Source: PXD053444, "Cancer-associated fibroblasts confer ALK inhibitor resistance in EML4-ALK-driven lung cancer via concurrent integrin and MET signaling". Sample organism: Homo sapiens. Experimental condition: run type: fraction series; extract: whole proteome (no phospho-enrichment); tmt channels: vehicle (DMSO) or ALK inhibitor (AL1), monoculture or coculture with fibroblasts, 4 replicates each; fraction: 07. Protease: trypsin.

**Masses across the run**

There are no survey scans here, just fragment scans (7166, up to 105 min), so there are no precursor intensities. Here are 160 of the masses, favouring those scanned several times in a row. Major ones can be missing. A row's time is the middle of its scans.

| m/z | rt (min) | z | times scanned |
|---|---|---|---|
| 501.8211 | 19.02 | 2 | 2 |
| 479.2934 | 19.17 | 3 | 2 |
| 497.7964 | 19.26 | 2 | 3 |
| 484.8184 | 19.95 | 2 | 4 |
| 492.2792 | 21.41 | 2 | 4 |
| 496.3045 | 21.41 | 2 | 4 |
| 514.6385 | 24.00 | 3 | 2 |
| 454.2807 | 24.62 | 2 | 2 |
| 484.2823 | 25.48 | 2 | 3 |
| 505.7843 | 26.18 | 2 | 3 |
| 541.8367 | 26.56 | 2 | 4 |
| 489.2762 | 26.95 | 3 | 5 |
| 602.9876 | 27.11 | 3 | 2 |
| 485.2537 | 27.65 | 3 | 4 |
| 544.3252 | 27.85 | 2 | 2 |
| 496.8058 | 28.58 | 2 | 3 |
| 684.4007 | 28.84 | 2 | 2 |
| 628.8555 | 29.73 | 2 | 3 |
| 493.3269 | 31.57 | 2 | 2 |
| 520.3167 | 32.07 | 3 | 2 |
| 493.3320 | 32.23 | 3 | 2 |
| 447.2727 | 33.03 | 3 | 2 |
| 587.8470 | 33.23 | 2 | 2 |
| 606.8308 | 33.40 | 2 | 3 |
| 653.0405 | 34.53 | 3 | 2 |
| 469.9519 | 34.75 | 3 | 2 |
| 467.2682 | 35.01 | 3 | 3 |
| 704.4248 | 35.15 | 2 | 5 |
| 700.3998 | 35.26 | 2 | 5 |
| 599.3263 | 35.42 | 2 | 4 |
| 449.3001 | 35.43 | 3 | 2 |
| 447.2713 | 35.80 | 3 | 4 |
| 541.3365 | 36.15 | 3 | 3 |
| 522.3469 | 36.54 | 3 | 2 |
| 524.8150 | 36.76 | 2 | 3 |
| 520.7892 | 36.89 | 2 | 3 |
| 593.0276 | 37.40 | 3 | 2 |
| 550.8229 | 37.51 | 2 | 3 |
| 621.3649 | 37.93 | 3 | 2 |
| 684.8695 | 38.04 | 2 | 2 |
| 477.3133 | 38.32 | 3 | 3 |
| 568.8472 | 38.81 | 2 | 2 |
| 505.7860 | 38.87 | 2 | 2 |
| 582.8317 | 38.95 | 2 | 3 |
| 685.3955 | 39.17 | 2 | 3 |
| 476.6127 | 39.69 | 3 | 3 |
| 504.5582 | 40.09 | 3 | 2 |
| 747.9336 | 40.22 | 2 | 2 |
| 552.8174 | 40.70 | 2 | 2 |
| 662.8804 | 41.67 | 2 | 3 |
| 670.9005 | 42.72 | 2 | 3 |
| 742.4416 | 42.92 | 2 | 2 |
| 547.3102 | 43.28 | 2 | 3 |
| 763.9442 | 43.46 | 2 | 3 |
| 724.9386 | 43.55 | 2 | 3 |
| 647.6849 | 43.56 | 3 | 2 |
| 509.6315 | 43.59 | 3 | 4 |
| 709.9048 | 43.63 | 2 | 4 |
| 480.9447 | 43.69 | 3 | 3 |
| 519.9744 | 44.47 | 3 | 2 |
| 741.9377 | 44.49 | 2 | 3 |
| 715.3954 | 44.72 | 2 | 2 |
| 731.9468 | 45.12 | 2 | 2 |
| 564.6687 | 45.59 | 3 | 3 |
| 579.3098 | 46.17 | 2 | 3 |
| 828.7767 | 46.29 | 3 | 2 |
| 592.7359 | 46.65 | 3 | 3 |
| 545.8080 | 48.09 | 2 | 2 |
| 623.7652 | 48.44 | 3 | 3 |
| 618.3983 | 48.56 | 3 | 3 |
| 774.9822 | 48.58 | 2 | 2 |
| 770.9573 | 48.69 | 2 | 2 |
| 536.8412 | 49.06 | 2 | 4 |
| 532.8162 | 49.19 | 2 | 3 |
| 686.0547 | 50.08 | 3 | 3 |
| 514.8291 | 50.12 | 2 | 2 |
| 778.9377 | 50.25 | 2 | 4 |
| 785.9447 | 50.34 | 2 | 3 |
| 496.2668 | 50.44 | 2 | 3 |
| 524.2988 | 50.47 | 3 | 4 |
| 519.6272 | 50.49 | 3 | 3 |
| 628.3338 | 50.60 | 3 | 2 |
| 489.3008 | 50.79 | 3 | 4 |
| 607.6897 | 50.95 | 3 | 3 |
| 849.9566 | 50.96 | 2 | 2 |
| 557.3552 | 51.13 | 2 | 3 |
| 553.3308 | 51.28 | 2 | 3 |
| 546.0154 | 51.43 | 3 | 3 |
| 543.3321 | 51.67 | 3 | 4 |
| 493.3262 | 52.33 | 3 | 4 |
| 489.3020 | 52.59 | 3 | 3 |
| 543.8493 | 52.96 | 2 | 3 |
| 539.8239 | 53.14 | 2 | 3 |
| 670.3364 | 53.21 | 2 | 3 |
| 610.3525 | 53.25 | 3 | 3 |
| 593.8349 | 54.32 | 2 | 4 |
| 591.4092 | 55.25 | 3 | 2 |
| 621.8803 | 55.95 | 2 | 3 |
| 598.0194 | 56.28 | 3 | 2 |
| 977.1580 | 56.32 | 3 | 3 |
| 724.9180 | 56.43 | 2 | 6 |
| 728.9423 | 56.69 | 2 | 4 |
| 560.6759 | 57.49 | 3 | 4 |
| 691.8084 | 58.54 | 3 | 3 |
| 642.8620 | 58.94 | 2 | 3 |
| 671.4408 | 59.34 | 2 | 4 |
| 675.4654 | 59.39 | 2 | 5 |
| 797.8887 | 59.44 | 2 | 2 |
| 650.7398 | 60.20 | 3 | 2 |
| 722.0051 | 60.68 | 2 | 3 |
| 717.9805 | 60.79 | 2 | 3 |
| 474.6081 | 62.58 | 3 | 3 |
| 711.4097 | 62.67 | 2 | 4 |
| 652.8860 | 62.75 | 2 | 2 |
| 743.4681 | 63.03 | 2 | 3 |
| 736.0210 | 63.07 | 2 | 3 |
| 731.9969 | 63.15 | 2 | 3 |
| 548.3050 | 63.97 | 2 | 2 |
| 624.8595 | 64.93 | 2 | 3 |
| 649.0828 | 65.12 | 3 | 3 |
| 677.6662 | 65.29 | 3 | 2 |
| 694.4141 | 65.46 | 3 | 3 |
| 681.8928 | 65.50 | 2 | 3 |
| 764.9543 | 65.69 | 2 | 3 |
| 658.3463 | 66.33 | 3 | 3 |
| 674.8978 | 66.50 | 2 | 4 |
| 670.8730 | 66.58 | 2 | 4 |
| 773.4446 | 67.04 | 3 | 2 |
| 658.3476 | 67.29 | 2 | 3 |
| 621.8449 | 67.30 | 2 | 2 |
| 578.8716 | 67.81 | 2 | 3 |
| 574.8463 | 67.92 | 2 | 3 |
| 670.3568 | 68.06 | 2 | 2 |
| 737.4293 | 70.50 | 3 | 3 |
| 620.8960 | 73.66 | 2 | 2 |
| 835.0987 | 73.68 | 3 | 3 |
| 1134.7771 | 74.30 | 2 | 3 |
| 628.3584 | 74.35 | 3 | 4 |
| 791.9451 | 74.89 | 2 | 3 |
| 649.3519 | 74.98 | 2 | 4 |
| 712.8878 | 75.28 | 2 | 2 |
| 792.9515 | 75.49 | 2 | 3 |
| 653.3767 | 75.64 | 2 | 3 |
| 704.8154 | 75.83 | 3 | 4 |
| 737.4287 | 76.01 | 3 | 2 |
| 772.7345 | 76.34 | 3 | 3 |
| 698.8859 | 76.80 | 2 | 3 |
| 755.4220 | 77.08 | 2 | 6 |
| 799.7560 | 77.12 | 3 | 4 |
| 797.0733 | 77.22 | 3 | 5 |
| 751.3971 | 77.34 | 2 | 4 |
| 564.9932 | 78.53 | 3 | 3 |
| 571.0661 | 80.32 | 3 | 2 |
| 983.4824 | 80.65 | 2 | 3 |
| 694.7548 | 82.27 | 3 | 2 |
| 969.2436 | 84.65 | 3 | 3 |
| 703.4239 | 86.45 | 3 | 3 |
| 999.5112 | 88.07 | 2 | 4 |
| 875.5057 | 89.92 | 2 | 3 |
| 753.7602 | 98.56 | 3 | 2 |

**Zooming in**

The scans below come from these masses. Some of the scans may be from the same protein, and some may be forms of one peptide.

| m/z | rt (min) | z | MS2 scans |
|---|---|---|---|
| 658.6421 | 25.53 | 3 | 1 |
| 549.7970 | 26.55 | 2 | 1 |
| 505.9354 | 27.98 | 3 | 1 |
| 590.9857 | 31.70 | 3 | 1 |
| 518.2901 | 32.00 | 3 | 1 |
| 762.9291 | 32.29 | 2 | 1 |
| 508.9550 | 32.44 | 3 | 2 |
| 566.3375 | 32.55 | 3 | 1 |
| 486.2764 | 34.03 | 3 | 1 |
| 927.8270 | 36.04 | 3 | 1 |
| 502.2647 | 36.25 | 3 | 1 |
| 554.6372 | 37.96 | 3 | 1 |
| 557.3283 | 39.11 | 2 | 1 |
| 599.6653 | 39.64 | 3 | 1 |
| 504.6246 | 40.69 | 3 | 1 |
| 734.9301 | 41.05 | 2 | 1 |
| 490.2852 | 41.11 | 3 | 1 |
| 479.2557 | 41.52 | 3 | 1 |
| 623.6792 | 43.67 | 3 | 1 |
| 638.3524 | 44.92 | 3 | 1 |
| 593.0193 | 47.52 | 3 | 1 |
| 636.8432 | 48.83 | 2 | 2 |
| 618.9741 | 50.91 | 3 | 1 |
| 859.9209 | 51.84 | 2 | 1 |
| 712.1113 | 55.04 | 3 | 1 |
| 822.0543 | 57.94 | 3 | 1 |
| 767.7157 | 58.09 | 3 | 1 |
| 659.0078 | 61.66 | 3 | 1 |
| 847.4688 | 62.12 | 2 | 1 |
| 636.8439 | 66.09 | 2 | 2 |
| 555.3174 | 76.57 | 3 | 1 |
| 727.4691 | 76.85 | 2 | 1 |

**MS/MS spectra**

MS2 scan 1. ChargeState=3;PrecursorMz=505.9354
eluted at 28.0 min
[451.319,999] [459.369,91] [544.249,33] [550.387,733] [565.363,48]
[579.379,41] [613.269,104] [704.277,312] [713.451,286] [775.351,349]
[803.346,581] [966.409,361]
Marked peaks: 451.32 y1+, 550.39 y2+, 803.35 b7+, 966.41 b8+, 775.35 a7+, 704.28 b6+, 713.45 y3+, 544.25 b5+
Candidate: NSREGC[+57.0215]VYVK[+304.2071] (0.99)

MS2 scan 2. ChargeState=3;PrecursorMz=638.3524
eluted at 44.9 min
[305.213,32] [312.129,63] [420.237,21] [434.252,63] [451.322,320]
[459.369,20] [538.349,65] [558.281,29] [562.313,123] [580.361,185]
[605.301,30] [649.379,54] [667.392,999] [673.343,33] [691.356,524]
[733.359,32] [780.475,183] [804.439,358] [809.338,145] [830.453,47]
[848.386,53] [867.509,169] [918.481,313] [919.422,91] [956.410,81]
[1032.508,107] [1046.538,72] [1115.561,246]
Marked peaks: 667.39 y3+, 691.36 b3+, 804.44 b4+, 451.32 y1+, 918.48 b5+, 1115.56 b7-H2O+, 580.36 y2+, 780.48 y4+, 867.51 y5+, 562.31 b2+, 1046.54 b6+, 434.25 b1+, 649.38 y3-H2O+, 673.34 b3-H2O+, 305.21 intact tag
Candidate: [+304.2071]-EQELNQSISEK[+304.2071] (0.99)

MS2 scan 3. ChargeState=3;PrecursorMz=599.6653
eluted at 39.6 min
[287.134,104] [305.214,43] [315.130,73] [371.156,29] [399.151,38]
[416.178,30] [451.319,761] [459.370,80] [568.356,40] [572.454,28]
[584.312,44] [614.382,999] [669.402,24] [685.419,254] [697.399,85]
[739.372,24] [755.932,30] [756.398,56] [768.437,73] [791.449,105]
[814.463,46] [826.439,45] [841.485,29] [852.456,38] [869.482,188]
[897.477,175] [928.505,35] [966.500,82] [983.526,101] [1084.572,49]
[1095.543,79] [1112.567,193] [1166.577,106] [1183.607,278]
Marked peaks: 614.38 y2+, 451.32 y1+, 1183.61 b11+, 685.42 y3+, 1112.57 b10+, 869.48 b8+, 1166.58 b11-NH3+, 791.45 y11++, 287.13 b3+, 983.53 b9+, 966.50 b9-NH3+, 1095.54 b10-NH3+, 315.13 internal NAE, 756.40 b7+, 1084.57 a10+, 814.46 y4+, 305.21 intact tag, 852.46 b8-NH3+, 399.15 b4-NH3+, 928.51 y5+, 416.18 b4+, 755.93 y10++, 841.49 a8+, 739.37 b7-NH3+
Candidate: TNAEIRAINEAYK[+304.2071] (0.99)

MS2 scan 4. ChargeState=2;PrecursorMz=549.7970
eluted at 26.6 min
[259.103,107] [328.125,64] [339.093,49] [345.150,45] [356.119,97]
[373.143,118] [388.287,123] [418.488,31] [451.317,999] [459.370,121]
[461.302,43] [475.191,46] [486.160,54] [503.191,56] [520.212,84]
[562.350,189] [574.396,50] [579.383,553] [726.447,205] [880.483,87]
Marked peaks: 451.32 y1+, 579.38 y2+, 726.45 y3+, 562.35 y2-NH3+, 373.14 b4+, 259.10 b3+, 356.12 b4-NH3+, 880.48 y5-NH3+, 520.21 b5+, 503.19 b5-NH3+, 345.15 a4+
Candidate: NSGNFQK[+304.2071] (0.95)

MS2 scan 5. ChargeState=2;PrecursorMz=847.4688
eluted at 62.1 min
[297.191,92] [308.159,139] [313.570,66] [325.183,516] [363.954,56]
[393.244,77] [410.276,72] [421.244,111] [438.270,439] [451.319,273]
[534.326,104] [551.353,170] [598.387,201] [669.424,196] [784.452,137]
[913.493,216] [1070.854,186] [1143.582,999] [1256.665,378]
Marked peaks: 1143.58 y7+, 325.18 b3+, 438.27 b4+, 1256.67 y8+, 451.32 y1+, 913.49 y5+, 598.39 y2+, 669.42 y3+, 551.35 b5+, 308.16 b3-NH3+, 784.45 y4+, 421.24 b4-NH3+, 534.33 b5-NH3+, 297.19 a3+, 410.28 a4+
Candidate: NPLLITEEDAFK[+304.2071] (0.99)

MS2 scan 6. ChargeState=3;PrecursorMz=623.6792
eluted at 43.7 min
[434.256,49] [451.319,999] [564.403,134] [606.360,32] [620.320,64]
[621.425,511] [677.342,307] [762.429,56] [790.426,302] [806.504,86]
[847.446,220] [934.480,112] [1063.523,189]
Marked peaks: 451.32 y1+, 621.43 y3+, 677.34 b4+, 790.43 b5+, 847.45 b6+, 1063.52 b8+, 564.40 y2+, 934.48 b7+, 806.50 y5+, 620.32 b3+, 762.43 a5+, 434.26 b1+
Candidate: [+304.2071]-EGEGLGSEGQGIK[+304.2071] (0.99)

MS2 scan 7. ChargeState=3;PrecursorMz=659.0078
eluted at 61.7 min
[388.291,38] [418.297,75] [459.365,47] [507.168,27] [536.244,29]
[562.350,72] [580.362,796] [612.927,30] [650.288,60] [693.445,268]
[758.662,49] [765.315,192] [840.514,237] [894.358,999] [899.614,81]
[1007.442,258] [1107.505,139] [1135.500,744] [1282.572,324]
Marked peaks: 894.36 b7+, 580.36 y2+, 1135.50 b9+, 1282.57 b10+, 693.45 y3+, 1007.44 b8+, 840.51 y4+, 765.32 b6+, 1107.51 a9+, 562.35 y2-H2O+, 650.29 b5+, 536.24 b4+
Candidate: [+42.0106]-SRSYNDELQFLEK[+304.2071] (0.99)

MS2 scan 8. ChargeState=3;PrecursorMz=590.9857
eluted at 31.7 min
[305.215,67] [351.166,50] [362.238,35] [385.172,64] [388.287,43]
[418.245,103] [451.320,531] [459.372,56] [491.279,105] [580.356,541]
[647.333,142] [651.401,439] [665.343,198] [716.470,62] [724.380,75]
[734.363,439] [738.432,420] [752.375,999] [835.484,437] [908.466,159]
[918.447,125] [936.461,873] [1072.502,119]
Marked peaks: 752.38 b5+, 936.46 b7+, 451.32 y1+, 651.40 y3+, 734.36 b5-H2O+, 835.48 y5+, 738.43 y4+, 665.34 b4+, 908.47 a7+, 647.33 b4-H2O+, 918.45 b7-H2O+, 491.28 b2+, 418.25 y5++, 724.38 a5+, 305.22 intact tag, 385.17 internal PSAE, 362.24 b1+
Candidate: [+304.2071]-GESSSPSPSAEK[+304.2071] (0.99)

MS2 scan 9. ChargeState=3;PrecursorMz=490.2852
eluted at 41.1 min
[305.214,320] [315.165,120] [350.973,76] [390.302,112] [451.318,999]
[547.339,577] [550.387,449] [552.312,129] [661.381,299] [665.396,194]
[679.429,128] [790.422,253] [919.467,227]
Marked peaks: 451.32 y1+, 547.34 b2+, 550.39 y2+, 305.21 intact tag, 661.38 b3+, 790.42 b4+, 919.47 b5+, 679.43 y3+, 390.30 a1+
Candidate: [+304.2071]-IENEEVK[+304.2071] (0.90)

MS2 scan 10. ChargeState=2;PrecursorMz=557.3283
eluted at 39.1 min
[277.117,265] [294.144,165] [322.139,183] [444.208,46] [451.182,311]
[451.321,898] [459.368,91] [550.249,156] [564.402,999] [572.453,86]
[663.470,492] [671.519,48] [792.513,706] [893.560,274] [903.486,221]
Marked peaks: 564.40 y2+, 451.32 y1+, 792.51 y4+, 663.47 y3+, 451.18 b4+, 893.56 y5+, 322.14 b3+, 294.14 a3+, 550.25 b5+
Candidate: GYTEVLK[+304.2071] (0.99)

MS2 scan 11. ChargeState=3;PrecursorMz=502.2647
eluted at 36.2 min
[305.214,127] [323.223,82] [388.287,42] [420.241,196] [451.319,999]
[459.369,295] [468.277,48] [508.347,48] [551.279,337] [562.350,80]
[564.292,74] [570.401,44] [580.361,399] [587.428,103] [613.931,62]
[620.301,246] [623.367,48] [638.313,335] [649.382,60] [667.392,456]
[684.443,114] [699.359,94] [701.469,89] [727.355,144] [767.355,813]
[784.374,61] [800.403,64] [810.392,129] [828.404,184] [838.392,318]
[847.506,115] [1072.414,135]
Marked peaks: 451.32 y1+, 767.36 b4+, 667.39 y3+, 580.36 y2+, 551.28 b2+, 638.31 b3+, 838.39 b5+, 620.30 b3-H2O+, 420.24 b1+, 810.39 a5+, 305.21 intact tag, 562.35 y2-H2O+, 649.38 y3-H2O+
Candidate: [+304.2071]-DMSEASEK[+304.2071] (0.99)

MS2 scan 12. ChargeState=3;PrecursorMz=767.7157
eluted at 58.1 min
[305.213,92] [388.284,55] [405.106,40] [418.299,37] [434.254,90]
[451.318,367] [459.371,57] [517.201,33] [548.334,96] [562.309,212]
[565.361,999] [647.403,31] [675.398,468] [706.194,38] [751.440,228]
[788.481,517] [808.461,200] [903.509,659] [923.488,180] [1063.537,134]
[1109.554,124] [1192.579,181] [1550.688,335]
Marked peaks: 565.36 y2+, 903.51 b5+, 788.48 b4+, 675.40 b3+, 451.32 y1+, 1550.69 b11+, 751.44 y3+, 562.31 b2+, 808.46 y4+, 1192.58 b7+, 923.49 y5+, 1063.54 b6+, 1109.55 y7+, 548.33 y2-NH3+, 305.21 intact tag, 434.25 b1+, 405.11 internal DC[+57.0215]E, 647.40 a3+
Candidate: [+304.2071]-EQLLDC[+57.0215]EGEDGWNK[+304.2071] (0.99)

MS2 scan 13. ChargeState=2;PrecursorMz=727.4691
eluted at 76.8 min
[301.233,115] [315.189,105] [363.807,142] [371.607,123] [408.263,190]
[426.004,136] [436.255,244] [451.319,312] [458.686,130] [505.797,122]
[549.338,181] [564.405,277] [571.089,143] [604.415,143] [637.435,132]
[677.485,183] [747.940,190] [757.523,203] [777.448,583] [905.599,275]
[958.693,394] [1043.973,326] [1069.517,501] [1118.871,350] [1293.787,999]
Marked peaks: 777.45 b4+, 451.32 y1+, 564.41 y2+, 905.60 y5+, 436.26 b1+, 408.26 a1+, 677.49 y3+, 549.34 b2+
Candidate: [+304.2071]-MILDLLK[+304.2071] (0.50); alternatively [+304.2071]-MLLDILK[+304.2071] (0.50)

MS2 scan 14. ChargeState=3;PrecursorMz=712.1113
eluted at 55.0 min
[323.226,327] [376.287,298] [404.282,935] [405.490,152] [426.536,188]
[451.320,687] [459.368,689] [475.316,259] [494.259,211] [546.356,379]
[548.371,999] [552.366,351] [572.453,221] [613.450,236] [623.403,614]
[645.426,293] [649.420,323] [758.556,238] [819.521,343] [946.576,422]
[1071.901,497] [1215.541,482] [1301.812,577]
Marked peaks: 548.37 y2+, 404.28 b1+, 451.32 y1+, 1301.81 y9+, 946.58 b7+, 546.36 b3+, 819.52 y5+, 649.42 y3+, 376.29 a1+, 645.43 b4+, 475.32 b2+
Candidate: [+304.2071]-VAAVSTIVNRGITPK[+304.2071] (0.99)

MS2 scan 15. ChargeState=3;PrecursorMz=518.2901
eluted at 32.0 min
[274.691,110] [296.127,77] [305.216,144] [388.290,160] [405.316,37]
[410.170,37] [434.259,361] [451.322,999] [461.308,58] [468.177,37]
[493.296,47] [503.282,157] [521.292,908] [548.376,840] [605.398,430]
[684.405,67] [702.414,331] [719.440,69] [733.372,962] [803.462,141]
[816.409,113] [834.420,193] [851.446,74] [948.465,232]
Marked peaks: 451.32 y1+, 733.37 b4+, 521.29 b2+, 548.38 y2+, 605.40 y3+, 434.26 b1+, 702.41 y4-NH3+, 948.47 b6+, 834.42 b5+, 503.28 b2-H2O+, 305.22 intact tag, 803.46 y5-NH3+, 816.41 b5-H2O+, 274.69 y2++, 719.44 y4+, 493.30 a2+
Candidate: [+304.2071]-ESPDTNGPK[+304.2071] (0.90)

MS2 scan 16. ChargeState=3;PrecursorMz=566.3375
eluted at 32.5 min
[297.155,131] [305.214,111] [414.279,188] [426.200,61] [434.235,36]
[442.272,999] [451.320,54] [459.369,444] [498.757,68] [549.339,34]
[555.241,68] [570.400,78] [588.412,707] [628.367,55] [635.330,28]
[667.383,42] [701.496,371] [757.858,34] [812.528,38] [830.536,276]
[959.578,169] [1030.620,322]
Marked peaks: 442.27 b1+, 1030.62 b6+, 414.28 a1+, 305.21 intact tag, 628.37 y8++, 451.32 y1+, 667.38 b3+
Candidate: [+304.2071]-HPQLHIESK[+304.2071] (0.90)

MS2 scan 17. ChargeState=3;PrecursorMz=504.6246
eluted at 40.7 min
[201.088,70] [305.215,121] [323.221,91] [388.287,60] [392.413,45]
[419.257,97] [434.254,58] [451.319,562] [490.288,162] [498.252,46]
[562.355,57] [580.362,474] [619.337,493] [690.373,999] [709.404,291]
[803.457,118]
Marked peaks: 690.37 b4+, 451.32 y1+, 619.34 b3+, 580.36 y2+, 709.40 y3+, 305.22 intact tag, 803.46 b5+, 419.26 b1+, 201.09 internal AE, 562.36 y2-H2O+
Candidate: [+304.2071]-NAEALEEK[+304.2071] (0.99)

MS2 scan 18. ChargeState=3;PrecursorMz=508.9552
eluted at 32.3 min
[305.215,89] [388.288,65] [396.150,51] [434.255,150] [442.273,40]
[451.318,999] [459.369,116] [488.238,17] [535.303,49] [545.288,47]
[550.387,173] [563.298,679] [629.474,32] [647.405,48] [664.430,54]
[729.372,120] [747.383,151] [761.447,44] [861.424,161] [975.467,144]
Marked peaks: 451.32 y1+, 563.30 b2+, 550.39 y2+, 861.42 b5+, 747.38 b4+, 434.26 b1+, 975.47 b6+, 729.37 b4-H2O+, 305.22 intact tag, 664.43 y3+, 535.30 a2+, 647.41 y3-NH3+, 545.29 b2-H2O+, 761.45 y4-NH3+
Candidate: [+304.2071]-EEPSNNVK[+304.2071] (0.99)

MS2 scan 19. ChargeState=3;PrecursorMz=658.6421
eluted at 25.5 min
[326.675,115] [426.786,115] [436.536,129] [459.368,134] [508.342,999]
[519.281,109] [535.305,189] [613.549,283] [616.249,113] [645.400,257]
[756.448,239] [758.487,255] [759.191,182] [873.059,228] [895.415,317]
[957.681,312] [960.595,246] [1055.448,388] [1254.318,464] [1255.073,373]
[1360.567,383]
Marked peaks: 508.34 y2+, 1055.45 b6+, 895.42 b5+, 645.40 y3+, 535.31 b2+
Candidate: [+304.2071]-TEC[+57.0215]EAC[+57.0215]NC[+57.0215]HGK[+304.2071] (0.90)

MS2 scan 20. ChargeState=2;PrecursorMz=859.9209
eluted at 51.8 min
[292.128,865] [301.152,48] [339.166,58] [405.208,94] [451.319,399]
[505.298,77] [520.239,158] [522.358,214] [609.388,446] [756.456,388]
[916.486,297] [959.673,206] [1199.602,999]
Marked peaks: 1199.60 y8+, 292.13 b2+, 609.39 y3+, 451.32 y1+, 756.46 y4+, 916.49 y5+, 522.36 y2+, 520.24 b4+, 405.21 b3+
Candidate: YQIDPDAC[+57.0215]FSAK[+304.2071] (0.99)

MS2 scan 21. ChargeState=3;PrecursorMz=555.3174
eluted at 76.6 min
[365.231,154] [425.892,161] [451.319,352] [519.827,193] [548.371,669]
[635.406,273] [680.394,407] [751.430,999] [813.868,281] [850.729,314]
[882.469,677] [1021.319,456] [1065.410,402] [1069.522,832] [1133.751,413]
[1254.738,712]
Marked peaks: 751.43 b4+, 882.47 b5+, 548.37 y2+, 680.39 b3+, 451.32 y1+, 635.41 y3+
Candidate: [+304.2071]-DFLAMFSPK[+304.2071] (0.99)

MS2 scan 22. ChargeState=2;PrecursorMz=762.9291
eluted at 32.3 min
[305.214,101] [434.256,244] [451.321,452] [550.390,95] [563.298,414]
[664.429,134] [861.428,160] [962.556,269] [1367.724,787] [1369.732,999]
The same neutral mass as scan 18, at another charge and at about the same time. The peaks in common include scan 18's b1+, b2+, b5+, y1+, y2+ and y3+.
Marked peaks: 451.32 y1+, 563.30 b2+, 962.56 y6+, 434.26 b1+, 861.43 b5+, 664.43 y3+, 305.21 intact tag, 550.39 y2+
Candidate: [+304.2071]-EEPSNNVK[+304.2071] (0.99)

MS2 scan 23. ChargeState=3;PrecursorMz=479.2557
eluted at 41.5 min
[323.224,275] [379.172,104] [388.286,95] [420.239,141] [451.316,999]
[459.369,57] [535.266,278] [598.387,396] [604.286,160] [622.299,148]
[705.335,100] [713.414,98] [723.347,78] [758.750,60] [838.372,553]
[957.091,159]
Marked peaks: 451.32 y1+, 838.37 b5+, 598.39 y2+, 535.27 b2+, 604.29 b3-H2O+, 622.30 b3+, 420.24 b1+, 705.34 b4-H2O+, 713.41 y3+, 723.35 b4+
Candidate: [+304.2071]-DDSTDFK[+304.2071] (0.99)

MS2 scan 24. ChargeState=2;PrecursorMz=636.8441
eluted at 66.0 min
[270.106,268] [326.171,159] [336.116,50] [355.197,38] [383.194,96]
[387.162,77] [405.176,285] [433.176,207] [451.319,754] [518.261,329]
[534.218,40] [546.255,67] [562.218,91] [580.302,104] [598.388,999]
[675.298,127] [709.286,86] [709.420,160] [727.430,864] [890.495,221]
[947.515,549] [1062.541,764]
Marked peaks: 598.39 y2+, 727.43 y3+, 1062.54 y6+, 451.32 y1+, 947.52 y5+, 518.26 a5+, 270.11 internal PDG, 890.50 y4+, 709.42 y3-H2O+, 326.17 b3+, 675.30 b6+, 580.30 y7++, 383.19 b4+, 562.22 internal PDGYE, 709.29 internal PDGYEF, 546.26 b5+, 336.12 internal DGY, 355.20 a4+
Candidate: LPDGYEFK[+304.2071] (0.99)

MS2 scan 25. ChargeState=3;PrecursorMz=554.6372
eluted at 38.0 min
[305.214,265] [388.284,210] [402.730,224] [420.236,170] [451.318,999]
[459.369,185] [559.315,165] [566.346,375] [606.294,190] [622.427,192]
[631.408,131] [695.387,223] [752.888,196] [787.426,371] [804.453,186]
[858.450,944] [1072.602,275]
Marked peaks: 451.32 y1+, 858.45 y4+, 566.35 y2+, 787.43 b4-NH3+, 305.21 intact tag, 402.73 b4++, 695.39 y3+, 606.29 b7++, 804.45 b4+, 420.24 b1+, 559.32 b2-NH3+
Candidate: [+304.2071]-DRLDYEDK[+304.2071] (0.99)

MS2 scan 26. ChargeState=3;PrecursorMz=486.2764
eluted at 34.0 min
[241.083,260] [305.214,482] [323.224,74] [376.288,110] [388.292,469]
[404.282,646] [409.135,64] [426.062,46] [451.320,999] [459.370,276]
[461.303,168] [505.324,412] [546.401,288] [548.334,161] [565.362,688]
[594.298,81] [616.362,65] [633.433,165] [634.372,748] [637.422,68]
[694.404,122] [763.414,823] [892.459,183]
Marked peaks: 451.32 y1+, 763.41 b4+, 634.37 b3+, 565.36 y2+, 404.28 b1+, 305.21 intact tag, 892.46 b5+, 548.33 y2-NH3+, 694.40 y3+, 376.29 a1+, 616.36 b3-H2O+
Candidate: [+304.2071]-VTEEENK[+304.2071] (0.99)

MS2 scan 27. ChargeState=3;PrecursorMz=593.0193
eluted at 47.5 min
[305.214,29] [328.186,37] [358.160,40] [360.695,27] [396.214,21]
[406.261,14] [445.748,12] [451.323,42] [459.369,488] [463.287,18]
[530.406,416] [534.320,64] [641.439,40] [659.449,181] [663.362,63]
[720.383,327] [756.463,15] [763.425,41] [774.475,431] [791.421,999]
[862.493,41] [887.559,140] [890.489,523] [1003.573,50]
Marked peaks: no assignments
Candidate: none found

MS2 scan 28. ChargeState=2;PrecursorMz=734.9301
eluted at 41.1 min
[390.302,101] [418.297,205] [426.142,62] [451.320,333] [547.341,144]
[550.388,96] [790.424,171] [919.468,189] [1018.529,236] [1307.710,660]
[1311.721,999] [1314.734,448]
Same neutral mass as scan 9, at another charge and at about the same time. Recurring here: scan 9's b2+, b4+, b5+, y1+ and y2+.
Marked peaks: 451.32 y1+, 1018.53 b6+, 418.30 b1+, 919.47 b5+, 790.42 b4+, 547.34 b2+, 390.30 a1+, 550.39 y2+
Candidate: [+304.2071]-IENEEVK[+304.2071] (0.99)

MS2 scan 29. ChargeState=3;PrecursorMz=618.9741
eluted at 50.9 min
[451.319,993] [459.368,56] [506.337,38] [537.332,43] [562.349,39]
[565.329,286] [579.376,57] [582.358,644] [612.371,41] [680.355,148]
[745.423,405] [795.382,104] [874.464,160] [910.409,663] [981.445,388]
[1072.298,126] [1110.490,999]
Marked peaks: 1110.49 b7+, 451.32 y1+, 910.41 b5+, 582.36 y2+, 745.42 y3+, 981.45 b6+, 565.33 b2+, 874.46 y4+, 680.36 b3+, 795.38 b4+, 537.33 a2+
Candidate: [+304.2071]-PYDDDAEYMK[+304.2071] (0.99)

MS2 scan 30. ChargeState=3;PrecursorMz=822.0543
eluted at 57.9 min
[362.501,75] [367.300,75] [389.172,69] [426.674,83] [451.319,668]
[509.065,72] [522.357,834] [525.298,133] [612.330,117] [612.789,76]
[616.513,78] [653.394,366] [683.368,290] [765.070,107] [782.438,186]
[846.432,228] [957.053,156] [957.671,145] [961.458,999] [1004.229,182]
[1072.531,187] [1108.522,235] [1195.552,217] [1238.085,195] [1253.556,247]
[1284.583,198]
Marked peaks: 961.46 b6+, 522.36 y2+, 451.32 y1+, 653.39 y3+, 683.37 b4+, 1108.52 b7+, 846.43 b5+, 1195.55 b8+, 782.44 y4+, 525.30 b2+, 612.33 b3+
Candidate: [+304.2071]-GYSAYDFSDQEDEMAK[+304.2071] (0.99)

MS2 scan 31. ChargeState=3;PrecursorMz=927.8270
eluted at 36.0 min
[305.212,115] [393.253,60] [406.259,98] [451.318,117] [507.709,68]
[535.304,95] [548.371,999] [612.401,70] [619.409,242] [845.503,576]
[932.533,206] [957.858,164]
Marked peaks: 548.37 y2+, 845.50 y5+, 619.41 y3+, 932.53 y6+, 451.32 y1+, 305.21 intact tag, 406.26 b1+, 535.30 b2+
Candidate: [+304.2071]-TESASVQGRNTDVAQSPEAPK[+304.2071] with an M+1 precursor (0.85)

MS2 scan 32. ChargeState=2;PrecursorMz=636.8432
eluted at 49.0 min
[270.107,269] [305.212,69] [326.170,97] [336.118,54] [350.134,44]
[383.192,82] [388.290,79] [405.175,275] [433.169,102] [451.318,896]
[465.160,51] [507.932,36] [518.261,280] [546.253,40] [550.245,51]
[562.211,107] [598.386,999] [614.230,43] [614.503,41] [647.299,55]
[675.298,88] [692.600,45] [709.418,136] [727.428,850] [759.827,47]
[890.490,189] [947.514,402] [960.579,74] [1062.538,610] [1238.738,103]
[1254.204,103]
The same precursor as scan 24, but 17 min earlier. Shared peaks include that scan's b5+, b6+, y1+, y2+, y3+, y4+, y5+ and y6+.
Marked peaks: 598.39 y2+, 451.32 y1+, 727.43 y3+, 1062.54 y6+, 947.51 y5+, 518.26 a5+, 270.11 internal PDG, 890.49 y4+, 709.42 y3-H2O+, 562.21 internal PDGYE, 433.17 internal PDGY, 326.17 b3+, 675.30 b6+, 383.19 b4+, 305.21 intact tag, 647.30 a6+, 336.12 internal DGY, 465.16 internal DGYE, 350.13 internal GYE, 546.25 b5+
Candidate: LPDGYEFK[+304.2071] (0.99)

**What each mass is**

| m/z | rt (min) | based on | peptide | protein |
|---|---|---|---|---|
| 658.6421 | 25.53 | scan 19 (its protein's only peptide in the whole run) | [+304.2071]-TEC[+57.0215]EAC[+57.0215]NC[+57.0215]HGK[+304.2071] | LAMA2 (rests on one peptide) |
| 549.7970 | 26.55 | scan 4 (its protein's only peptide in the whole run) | NSGNFQK[+304.2071] | RECQL (rests on one peptide) |
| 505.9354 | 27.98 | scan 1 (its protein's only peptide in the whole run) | NSREGC[+57.0215]VYVK[+304.2071] | LEMD3 (rests on one peptide) |
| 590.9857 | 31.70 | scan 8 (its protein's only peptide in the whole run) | [+304.2071]-GESSSPSPSAEK[+304.2071] | ITPRID2 (rests on one peptide) |
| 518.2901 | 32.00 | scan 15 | [+304.2071]-ESPDTNGPK[+304.2071] | AKAP12 |
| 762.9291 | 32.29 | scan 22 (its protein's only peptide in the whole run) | [+304.2071]-EEPSNNVK[+304.2071] | KPNB1 (rests on one peptide) |
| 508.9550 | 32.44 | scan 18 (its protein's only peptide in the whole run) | [+304.2071]-EEPSNNVK[+304.2071] | KPNB1 (rests on one peptide) |
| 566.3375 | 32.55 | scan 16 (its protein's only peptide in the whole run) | [+304.2071]-HPQLHIESK[+304.2071] | CSNK1D (or a close relative) (rests on one peptide) |
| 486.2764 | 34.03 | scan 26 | [+304.2071]-VTEEENK[+304.2071] | RANBP2 (or a close relative) |
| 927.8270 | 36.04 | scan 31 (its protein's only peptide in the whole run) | [+304.2071]-TESASVQGRNTDVAQSPEAPK[+304.2071] with an M+1 precursor | RRBP1 (rests on one peptide) |
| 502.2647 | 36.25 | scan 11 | [+304.2071]-DMSEASEK[+304.2071] | AKAP12 |
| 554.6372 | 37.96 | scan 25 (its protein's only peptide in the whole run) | [+304.2071]-DRLDYEDK[+304.2071] | PPFIBP1 (rests on one peptide) |
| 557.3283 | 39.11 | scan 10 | GYTEVLK[+304.2071] | PPP1R12A |
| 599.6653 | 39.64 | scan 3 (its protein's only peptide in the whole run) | TNAEIRAINEAYK[+304.2071] | ANXA6 (rests on one peptide) |
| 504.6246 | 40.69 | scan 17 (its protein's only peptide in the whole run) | [+304.2071]-NAEALEEK[+304.2071] | DIAPH2 (rests on one peptide) |
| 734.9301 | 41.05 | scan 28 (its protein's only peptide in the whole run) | [+304.2071]-IENEEVK[+304.2071] | SRGAP1 (or a close relative) (rests on one peptide) |
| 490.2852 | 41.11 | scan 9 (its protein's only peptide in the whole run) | [+304.2071]-IENEEVK[+304.2071] | SRGAP1 (or a close relative) (rests on one peptide) |
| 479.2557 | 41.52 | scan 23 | [+304.2071]-DDSTDFK[+304.2071] | PPP1R12A |
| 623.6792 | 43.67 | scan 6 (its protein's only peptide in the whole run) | [+304.2071]-EGEGLGSEGQGIK[+304.2071] | SUGP1 (rests on one peptide) |
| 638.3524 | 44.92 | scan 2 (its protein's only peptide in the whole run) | [+304.2071]-EQELNQSISEK[+304.2071] | TRIP11 (rests on one peptide) |
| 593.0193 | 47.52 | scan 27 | unassigned | - |
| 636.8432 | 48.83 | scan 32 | LPDGYEFK[+304.2071] | LGALS1 |
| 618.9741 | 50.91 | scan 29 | [+304.2071]-PYDDDAEYMK[+304.2071] | FLII |
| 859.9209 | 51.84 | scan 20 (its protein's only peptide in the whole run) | YQIDPDAC[+57.0215]FSAK[+304.2071] | VDAC1 (rests on one peptide) |
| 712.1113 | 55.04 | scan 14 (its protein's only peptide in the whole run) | [+304.2071]-VAAVSTIVNRGITPK[+304.2071] | PNPLA8 (rests on one peptide) |
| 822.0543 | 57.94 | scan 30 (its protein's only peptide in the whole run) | [+304.2071]-GYSAYDFSDQEDEMAK[+304.2071] | CTSO (rests on one peptide) |
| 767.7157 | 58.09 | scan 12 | [+304.2071]-EQLLDC[+57.0215]EGEDGWNK[+304.2071] | RANBP2 (or a close relative) |
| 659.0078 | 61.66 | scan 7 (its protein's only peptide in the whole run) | [+42.0106]-SRSYNDELQFLEK[+304.2071] | RTCB (rests on one peptide) |
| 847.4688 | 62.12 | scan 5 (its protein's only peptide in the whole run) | NPLLITEEDAFK[+304.2071] | SWAP70 (rests on one peptide) |
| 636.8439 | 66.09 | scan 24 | LPDGYEFK[+304.2071] | LGALS1 |
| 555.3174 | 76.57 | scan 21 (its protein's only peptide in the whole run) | [+304.2071]-DFLAMFSPK[+304.2071] | LPXN (rests on one peptide) |
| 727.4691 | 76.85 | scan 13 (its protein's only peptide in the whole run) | [+304.2071]-MILDLLK[+304.2071] (I or L uncertain) | PDCD4 (or a close relative) (rests on one peptide) |

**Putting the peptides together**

- Scans 10 and 23: 2 peptides of Protein phosphatase 1 regulatory subunit 12A (PPP1R12A, O14974). These scans cover residues 210-216 and 927-933 of its 1030 residues.
- Scans 11 and 15: 2 peptides of A-kinase anchor protein 12 (AKAP12, Q02952). These scans cover residues 1633-1640 and 1726-1734 of its 1782 residues.
- Scans 12 and 26: 2 peptides of E3 SUMO-protein ligase RanBP2 (RANBP2, P49792). These scans cover residues 136-149 and 2191-2197 of its 3224 residues. Each could also come from a close relative.